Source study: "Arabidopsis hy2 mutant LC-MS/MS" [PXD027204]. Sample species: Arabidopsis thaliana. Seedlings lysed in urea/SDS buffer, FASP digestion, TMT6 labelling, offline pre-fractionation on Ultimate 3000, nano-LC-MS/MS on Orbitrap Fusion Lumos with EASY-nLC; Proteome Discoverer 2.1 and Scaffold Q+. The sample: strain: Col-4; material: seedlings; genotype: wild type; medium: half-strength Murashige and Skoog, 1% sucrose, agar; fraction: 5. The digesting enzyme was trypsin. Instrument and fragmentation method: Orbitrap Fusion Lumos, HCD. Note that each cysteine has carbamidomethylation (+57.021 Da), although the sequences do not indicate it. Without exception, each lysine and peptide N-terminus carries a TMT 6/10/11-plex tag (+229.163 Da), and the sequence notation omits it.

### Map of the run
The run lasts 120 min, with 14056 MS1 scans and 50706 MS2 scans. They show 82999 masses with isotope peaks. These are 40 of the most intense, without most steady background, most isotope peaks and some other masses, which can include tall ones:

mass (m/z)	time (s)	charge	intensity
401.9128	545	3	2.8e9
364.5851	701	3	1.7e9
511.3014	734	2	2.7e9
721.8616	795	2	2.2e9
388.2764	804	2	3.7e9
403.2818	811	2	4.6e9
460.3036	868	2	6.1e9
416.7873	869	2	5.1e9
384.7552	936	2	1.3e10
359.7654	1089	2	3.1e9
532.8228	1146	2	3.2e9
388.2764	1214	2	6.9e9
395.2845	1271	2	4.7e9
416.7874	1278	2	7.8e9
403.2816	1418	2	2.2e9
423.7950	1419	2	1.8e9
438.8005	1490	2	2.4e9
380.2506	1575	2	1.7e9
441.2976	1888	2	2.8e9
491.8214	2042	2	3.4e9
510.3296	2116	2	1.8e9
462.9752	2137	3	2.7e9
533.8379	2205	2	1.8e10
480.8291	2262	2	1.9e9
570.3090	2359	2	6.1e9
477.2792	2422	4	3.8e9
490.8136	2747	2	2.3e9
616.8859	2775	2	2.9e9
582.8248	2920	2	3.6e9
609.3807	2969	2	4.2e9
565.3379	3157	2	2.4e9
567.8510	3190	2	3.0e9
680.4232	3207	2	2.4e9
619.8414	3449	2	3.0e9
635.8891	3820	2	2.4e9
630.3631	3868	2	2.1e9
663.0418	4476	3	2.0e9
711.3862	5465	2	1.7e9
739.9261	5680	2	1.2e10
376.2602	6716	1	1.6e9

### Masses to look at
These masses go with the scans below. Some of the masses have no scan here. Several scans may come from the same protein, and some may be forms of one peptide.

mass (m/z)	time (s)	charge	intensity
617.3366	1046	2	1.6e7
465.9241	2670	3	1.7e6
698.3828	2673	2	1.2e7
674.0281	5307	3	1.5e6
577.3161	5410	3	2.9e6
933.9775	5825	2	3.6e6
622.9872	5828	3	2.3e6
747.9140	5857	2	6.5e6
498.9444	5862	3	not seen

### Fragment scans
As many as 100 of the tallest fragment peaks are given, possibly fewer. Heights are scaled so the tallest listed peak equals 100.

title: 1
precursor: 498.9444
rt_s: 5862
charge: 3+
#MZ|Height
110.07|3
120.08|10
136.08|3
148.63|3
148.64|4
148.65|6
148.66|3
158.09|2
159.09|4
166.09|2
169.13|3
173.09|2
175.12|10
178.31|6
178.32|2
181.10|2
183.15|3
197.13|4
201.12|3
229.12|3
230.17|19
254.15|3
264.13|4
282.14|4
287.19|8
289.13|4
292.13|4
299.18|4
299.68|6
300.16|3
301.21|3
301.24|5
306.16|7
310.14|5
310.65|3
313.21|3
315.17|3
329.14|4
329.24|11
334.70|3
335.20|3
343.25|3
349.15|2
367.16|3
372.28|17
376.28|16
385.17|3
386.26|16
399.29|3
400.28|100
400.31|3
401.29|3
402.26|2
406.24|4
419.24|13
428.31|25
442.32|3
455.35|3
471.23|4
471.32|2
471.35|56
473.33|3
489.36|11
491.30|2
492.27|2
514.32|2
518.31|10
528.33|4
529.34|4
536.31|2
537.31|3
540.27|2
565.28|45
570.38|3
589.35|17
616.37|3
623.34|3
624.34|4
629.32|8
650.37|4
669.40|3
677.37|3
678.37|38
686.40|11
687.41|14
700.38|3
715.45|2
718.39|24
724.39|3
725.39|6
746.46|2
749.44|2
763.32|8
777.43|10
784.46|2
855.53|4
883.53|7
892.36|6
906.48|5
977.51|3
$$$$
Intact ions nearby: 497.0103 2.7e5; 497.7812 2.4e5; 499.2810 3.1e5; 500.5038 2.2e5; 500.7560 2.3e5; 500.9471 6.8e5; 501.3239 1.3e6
Hits:
  YGDLVEAVIMR: 98%
Peaks accounted for: 565.28 is b3; 678.37 is b4; 718.39 is y6; 230.17 is whole tag; 589.35 is y5; 419.24 is y3; 777.43 is b5; 518.31 is y4; 175.12 is y1; 306.16 is y2; 906.48 is b6; 282.14 is int VEA-H2O; 289.13 is y2-NH3; 650.37 is a4; 700.38 is y6-H2O; 136.08 is immonium Y; 977.51 is b7; 300.16 is int VEA; 158.09 is y1-NH3; 749.44 is a5

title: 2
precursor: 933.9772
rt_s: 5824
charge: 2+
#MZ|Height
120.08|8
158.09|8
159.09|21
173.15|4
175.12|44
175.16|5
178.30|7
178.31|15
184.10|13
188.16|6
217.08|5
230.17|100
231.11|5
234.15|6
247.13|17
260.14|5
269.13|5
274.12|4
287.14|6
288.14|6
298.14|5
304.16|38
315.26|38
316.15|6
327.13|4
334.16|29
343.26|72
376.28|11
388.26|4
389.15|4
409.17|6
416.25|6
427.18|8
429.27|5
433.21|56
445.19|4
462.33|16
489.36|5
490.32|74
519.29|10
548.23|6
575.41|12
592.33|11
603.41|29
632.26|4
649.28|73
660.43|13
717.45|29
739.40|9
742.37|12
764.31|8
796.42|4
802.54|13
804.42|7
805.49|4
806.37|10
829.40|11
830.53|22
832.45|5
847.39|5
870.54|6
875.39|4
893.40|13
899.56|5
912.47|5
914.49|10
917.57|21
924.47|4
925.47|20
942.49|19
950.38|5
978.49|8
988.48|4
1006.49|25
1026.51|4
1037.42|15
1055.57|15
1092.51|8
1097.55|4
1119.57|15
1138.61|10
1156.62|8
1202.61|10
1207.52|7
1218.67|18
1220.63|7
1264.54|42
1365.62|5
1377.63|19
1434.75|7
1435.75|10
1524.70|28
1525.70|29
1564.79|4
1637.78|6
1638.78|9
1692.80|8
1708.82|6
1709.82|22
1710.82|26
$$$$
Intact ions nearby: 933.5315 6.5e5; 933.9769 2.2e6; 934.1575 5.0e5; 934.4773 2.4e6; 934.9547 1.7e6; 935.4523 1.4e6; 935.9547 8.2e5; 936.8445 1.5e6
Hits:
  LFIGGISWDTDEER: 99%
Peaks accounted for: 230.17 is whole tag; 490.32 is b2; 649.28 is y5; 343.26 is b1; 433.21 is y3; 175.12 is y1; 1264.54 is y11; 315.26 is a1; 304.16 is y2; 603.41 is b3; 1525.70 is y13 iso1; 717.45 is b5; 1524.70 is y13; 830.53 is b6; 159.09 is immonium W; 917.57 is b7; 925.47 is precursor-NH3(2+); 1377.63 is y12; 1218.67 is b9; 462.33 is a2; 1037.42 is y8; 660.43 is b4; 802.54 is a6; 575.41 is a3; 1435.75 is b11 iso1; 120.08 is immonium F; 764.31 is y6; 158.09 is y1-NH3; 1207.52 is y10; 1434.75 is b11; 287.14 is y2-NH3; 548.23 is y4; 899.56 is b7-H2O; 950.38 is y7; 217.08 is int DT; 274.12 is int SW; 389.15 is int SWD; 632.26 is y5-NH3

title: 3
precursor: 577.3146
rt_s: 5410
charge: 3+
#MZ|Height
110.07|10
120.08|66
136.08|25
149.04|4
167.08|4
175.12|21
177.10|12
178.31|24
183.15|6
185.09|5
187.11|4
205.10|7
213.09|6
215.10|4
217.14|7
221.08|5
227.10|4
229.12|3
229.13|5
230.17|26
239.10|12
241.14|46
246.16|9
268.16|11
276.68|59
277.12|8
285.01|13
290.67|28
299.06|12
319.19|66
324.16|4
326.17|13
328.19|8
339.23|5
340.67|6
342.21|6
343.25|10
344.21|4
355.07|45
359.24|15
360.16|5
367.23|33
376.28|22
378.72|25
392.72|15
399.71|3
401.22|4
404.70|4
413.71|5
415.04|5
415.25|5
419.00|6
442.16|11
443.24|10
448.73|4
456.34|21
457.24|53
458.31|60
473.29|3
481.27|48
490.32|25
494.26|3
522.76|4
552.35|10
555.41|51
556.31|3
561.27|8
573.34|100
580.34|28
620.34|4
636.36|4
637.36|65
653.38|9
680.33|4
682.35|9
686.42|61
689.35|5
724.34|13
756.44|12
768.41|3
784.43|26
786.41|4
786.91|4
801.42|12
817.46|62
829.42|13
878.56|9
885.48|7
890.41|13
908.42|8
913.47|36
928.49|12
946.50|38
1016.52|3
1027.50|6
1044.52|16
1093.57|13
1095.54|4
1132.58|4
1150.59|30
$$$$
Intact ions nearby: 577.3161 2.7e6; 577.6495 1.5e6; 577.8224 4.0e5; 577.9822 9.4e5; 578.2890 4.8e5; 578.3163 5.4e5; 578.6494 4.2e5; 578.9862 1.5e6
Hits:
  HNVGFEMIDVLAR: 99%
Peaks accounted for: 573.34 is y5; 120.08 is immonium F; 319.19 is b4(2+); 637.36 is b4; 817.46 is y7; 686.42 is y6; 458.31 is y4; 457.24 is b6(2+); 481.27 is b2; 241.14 is b2(2+); 946.50 is y8; 913.47 is b6; 367.23 is b1; 1150.59 is y10; 580.34 is b3; 290.67 is b3(2+); 230.17 is whole tag; 784.43 is b5; 175.12 is y1; 1044.52 is b7; 359.24 is y3; 392.72 is b5(2+); 1093.57 is y9; 177.10 is int GF-CO; 756.44 is a5; 928.49 is y8-H2O; 110.07 is immonium H; 552.35 is a3; 246.16 is y2; 328.19 is int IDV; 277.12 is int FE; 205.10 is int GF; 885.48 is a6; 1027.50 is b7-NH3; 342.21 is y3-NH3; 229.13 is y2-NH3; 339.23 is a1; 360.16 is int MID; 448.73 is b6-NH3(2+); 522.76 is b7(2+); 187.11 is int DV-CO; 620.34 is b4-NH3; 1132.58 is y10-H2O; 215.10 is int DV; 1016.52 is a7; 229.12 is int ID; 556.31 is y5-NH3
Likely also present: IIVPPELGYPDNDYNK/4 at m/z 577.07, with 376.28 is y1; 456.34 is b2; 490.32 is y2; 555.41 is b3; 653.38 is y3; 768.41 is y4; 878.56 is b6

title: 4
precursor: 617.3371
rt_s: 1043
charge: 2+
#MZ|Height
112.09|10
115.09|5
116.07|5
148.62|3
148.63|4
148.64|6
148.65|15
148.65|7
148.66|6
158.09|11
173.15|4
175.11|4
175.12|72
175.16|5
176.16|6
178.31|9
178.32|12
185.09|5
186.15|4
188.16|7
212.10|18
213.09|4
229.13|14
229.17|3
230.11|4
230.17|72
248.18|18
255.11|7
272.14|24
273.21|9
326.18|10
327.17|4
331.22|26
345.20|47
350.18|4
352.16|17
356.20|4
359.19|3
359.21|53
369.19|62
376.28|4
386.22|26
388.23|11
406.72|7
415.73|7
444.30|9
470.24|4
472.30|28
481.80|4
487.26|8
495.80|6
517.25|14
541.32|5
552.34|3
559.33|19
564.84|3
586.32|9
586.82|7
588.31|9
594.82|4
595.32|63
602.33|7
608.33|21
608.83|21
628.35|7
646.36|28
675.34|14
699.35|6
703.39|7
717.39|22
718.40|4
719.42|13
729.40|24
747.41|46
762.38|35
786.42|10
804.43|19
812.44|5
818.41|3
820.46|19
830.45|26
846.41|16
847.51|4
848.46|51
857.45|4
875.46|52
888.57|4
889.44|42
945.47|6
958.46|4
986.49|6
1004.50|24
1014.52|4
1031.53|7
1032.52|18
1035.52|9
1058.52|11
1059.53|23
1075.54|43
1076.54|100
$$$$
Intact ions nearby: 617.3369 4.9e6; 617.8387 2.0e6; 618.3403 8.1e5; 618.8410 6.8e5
Hits:
  ELSSTTPNR: 99%
Peaks accounted for: 230.17 is whole tag; 175.12 is y1; 369.19 is y3-NH3; 359.21 is b1; 875.46 is y8; 848.46 is b6; 747.41 is b5; 762.38 is y7; 646.36 is b4; 472.30 is b2; 386.22 is y3; 331.22 is a1; 830.45 is b6-H2O; 272.14 is y2-NH3; 729.40 is b5-H2O; 608.83 is precursor-NH3(2+); 608.33 is precursor-H2O(2+); 820.46 is a6; 559.33 is b3; 212.10 is int PN; 675.34 is y6; 719.42 is a5; 158.09 is y1-NH3; 112.09 is immonium R-NH3; 444.30 is a2; 588.31 is y5; 487.26 is y4; 628.35 is b4-H2O; 541.32 is b3-H2O; 470.24 is y4-NH3; 857.45 is y8-H2O

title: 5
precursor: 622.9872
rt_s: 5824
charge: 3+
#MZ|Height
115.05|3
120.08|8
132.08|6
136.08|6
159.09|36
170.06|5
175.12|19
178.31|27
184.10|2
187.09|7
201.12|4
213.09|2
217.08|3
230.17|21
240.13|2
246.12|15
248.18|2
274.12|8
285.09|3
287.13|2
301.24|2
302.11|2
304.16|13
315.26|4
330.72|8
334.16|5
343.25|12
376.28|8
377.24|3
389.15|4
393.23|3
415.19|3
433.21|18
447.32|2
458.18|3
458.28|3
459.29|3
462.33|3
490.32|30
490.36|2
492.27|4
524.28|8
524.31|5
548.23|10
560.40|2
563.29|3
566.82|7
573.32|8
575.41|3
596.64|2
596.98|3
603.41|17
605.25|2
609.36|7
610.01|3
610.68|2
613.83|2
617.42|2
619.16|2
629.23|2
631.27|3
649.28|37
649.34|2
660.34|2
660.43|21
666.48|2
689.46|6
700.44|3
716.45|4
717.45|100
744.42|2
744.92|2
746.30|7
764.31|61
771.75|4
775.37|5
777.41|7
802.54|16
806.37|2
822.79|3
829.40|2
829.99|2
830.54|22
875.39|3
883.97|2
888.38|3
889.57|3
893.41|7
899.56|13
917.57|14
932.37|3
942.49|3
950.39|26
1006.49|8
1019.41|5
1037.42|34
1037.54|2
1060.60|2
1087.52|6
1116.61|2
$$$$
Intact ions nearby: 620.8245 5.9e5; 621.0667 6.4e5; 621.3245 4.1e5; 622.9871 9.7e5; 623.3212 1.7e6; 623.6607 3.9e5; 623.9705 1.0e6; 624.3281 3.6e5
Same neutral mass as scan 2, at another charge and at about the same time. Recurring here: that scan's y1, y2, y3, y4, y5, y6, y7 and y8.
Hits:
  LFIGGISWDTDEER: 99%
Peaks accounted for: 717.45 is b5; 764.31 is y6; 649.28 is y5; 159.09 is immonium W; 1037.42 is y8; 490.32 is b2; 950.39 is y7; 830.54 is b6; 660.43 is b4; 230.17 is whole tag; 175.12 is y1; 433.21 is y3; 603.41 is b3; 802.54 is a6; 246.12 is int SW-CO; 917.57 is b7; 899.56 is b7-H2O; 304.16 is y2; 343.25 is b1; 548.23 is y4; 274.12 is int SW; 120.08 is immonium F; 746.30 is y6-H2O; 689.46 is a5; 1019.41 is y8-H2O; 389.15 is int SWD; 315.26 is a1; 201.12 is int IS; 889.57 is a7; 115.05 is int GG; 462.33 is a2; 631.27 is y5-H2O; 932.37 is y7-H2O; 415.19 is y3-H2O; 217.08 is int DT; 575.41 is a3; 287.13 is y2-NH3; 302.11 is int WD

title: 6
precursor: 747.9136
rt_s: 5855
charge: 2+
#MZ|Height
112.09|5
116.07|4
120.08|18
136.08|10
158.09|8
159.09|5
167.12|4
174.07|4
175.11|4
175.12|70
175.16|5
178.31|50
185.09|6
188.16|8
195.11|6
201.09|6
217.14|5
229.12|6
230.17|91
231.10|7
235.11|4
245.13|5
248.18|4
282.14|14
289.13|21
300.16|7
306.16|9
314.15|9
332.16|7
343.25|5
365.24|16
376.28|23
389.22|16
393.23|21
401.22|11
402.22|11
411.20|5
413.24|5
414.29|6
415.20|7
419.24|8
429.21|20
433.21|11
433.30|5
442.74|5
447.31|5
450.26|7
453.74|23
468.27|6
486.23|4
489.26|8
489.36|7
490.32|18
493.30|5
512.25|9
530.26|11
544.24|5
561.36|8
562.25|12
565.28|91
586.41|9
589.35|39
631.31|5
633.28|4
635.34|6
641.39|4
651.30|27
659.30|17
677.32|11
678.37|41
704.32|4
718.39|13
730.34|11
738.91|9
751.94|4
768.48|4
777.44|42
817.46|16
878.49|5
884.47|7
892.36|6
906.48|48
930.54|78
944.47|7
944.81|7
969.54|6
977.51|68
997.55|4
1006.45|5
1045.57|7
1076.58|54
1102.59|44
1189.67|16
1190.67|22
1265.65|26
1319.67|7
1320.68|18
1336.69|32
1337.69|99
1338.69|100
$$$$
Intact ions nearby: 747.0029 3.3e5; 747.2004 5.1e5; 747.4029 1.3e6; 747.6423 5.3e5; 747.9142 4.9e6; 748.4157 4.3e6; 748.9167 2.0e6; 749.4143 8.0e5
The same neutral mass as scan 1, in a different charge state and at about the same time. Recurring here: that scan's b5, b6, b7, y1, y2, y3, y5 and y6.
Hits:
  YGDLVEAVIMR: 99%
Peaks accounted for: 230.17 is whole tag; 565.28 is b3; 930.54 is y8; 175.12 is y1; 977.51 is b7; 1076.58 is b8; 906.48 is b6; 1102.59 is y10; 777.44 is b5; 678.37 is b4; 589.35 is y5; 1190.67 is b9 iso1; 289.13 is y2-NH3; 393.23 is b1; 365.24 is a1; 817.46 is y7; 1189.67 is b9; 282.14 is int VEA-H2O; 718.39 is y6; 402.22 is y3-NH3; 136.08 is immonium Y; 306.16 is y2; 738.91 is precursor-H2O(2+); 419.24 is y3; 158.09 is y1-NH3; 1045.57 is y9; 450.26 is b2; 300.16 is int VEA; 201.09 is int EA; 229.12 is int DL; 878.49 is a6; 245.13 is int IM; 413.24 is int LVEA; 217.14 is int IM-CO; 112.09 is immonium R-NH3

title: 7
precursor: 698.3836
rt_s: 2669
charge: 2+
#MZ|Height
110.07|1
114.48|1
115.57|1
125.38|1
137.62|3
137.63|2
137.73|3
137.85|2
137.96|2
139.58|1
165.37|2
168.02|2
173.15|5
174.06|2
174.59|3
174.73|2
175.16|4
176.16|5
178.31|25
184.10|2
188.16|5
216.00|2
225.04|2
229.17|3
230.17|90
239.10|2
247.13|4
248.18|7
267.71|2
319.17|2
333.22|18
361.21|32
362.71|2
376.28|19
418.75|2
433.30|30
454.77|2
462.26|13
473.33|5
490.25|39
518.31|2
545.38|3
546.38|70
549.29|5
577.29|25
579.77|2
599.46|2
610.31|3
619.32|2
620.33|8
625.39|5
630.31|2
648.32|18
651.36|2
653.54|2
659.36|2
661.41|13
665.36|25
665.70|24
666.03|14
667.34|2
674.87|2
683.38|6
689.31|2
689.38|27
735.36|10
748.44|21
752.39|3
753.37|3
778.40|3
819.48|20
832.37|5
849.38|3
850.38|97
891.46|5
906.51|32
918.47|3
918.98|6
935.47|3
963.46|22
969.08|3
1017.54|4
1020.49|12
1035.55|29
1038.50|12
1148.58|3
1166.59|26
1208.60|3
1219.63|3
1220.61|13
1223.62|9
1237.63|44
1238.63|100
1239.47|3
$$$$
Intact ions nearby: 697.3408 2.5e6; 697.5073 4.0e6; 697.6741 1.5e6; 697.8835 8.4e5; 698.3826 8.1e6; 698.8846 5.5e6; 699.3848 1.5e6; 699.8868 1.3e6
Hits:
  MESASDLGK: 99%
Peaks accounted for: 850.38 is b6; 230.17 is whole tag; 546.38 is y3; 490.25 is b2; 361.21 is b1; 906.51 is y7; 433.30 is y2; 1035.55 is y8; 689.38 is precursor-H2O(2+); 577.29 is b3; 963.46 is b7; 748.44 is y5; 819.48 is y6; 376.28 is y1; 648.32 is b4; 333.22 is a1; 462.26 is a2; 661.41 is y4; 1020.49 is b8; 735.36 is b5; 620.33 is a4; 549.29 is a3; 832.37 is b6-H2O; 1017.54 is y8-H2O; 935.47 is a7; 630.31 is b4-H2O

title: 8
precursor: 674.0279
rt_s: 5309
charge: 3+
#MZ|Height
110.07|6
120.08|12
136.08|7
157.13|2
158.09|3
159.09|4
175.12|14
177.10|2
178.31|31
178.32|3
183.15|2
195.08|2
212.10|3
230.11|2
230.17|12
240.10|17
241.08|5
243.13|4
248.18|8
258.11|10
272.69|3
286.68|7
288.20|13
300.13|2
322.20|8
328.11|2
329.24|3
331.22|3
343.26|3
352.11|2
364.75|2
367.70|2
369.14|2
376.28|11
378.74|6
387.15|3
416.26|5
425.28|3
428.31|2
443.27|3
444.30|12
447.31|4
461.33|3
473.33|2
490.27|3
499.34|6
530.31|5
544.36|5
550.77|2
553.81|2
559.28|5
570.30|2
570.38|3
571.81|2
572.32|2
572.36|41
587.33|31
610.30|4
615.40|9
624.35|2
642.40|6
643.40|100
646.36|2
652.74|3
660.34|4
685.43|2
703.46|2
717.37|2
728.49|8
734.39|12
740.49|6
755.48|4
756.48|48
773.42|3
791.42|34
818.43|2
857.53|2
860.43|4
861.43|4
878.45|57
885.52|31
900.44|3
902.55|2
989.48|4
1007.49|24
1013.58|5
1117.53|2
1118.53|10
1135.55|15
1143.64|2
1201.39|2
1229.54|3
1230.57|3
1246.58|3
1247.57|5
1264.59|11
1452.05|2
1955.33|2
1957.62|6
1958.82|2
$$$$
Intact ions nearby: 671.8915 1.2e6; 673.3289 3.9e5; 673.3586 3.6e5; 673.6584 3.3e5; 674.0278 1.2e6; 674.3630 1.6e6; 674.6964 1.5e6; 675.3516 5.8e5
Hits:
  TLQAIEQESGFGNQLR: 99%
Peaks accounted for: 643.40 is b4; 878.45 is y8; 756.48 is b5; 572.36 is b3; 791.42 is y7; 885.52 is b6; 587.33 is y5; 1007.49 is y9; 240.10 is int EQ-H2O; 1135.55 is y10; 175.12 is y1; 288.20 is y2; 444.30 is b2; 230.17 is whole tag; 120.08 is immonium F; 734.39 is y6; 1264.59 is y11; 1118.53 is y10-NH3; 258.11 is int EQ; 615.40 is a4; 728.49 is a5; 559.28 is y10-H2O(2+); 1013.58 is b7; 1247.57 is y11-NH3; 544.36 is a3; 530.31 is y4; 416.26 is y3; 989.48 is y9-H2O; 860.43 is y8-H2O; 861.43 is y8-NH3; 243.13 is int IE; 1246.58 is y11-H2O; 331.22 is b1; 387.15 is int EQE; 158.09 is y1-NH3; 230.11 is int EQ-CO; 570.30 is y5-NH3; 369.14 is int EQE-H2O; 857.53 is a6; 300.13 is int GNQ; 1117.53 is y10-H2O; 367.70 is y6(2+); 717.37 is y6-NH3

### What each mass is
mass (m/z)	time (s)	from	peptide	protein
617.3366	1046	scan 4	ELSSTTPNR	HnRNP-like protein (Q9SU99)
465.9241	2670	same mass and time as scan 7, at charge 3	MESASDLGK	HnRNP-like protein (Q9SU99)
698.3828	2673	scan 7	MESASDLGK	HnRNP-like protein (Q9SU99)
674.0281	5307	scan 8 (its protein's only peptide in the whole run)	TLQAIEQESGFGNQLR	NUP107 (rests on one peptide)
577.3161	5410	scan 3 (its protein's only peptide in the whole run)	HNVGFEMIDVLAR	CRS2B (rests on one peptide)
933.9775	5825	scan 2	LFIGGISWDTDEER	HnRNP-like protein (Q9SU99)
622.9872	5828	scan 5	LFIGGISWDTDEER	HnRNP-like protein (Q9SU99)
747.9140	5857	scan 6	YGDLVEAVIMR	HnRNP-like protein (Q9SU99)
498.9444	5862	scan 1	YGDLVEAVIMR	HnRNP-like protein (Q9SU99)

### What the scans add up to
- Scans 1, 2, 4, 5, 6 and 7: 4 peptides of HnRNP-like protein (At4g26650, Q9SU99). These scans cover residues 1-23, 31-41 and 194-202 of its 524 residues.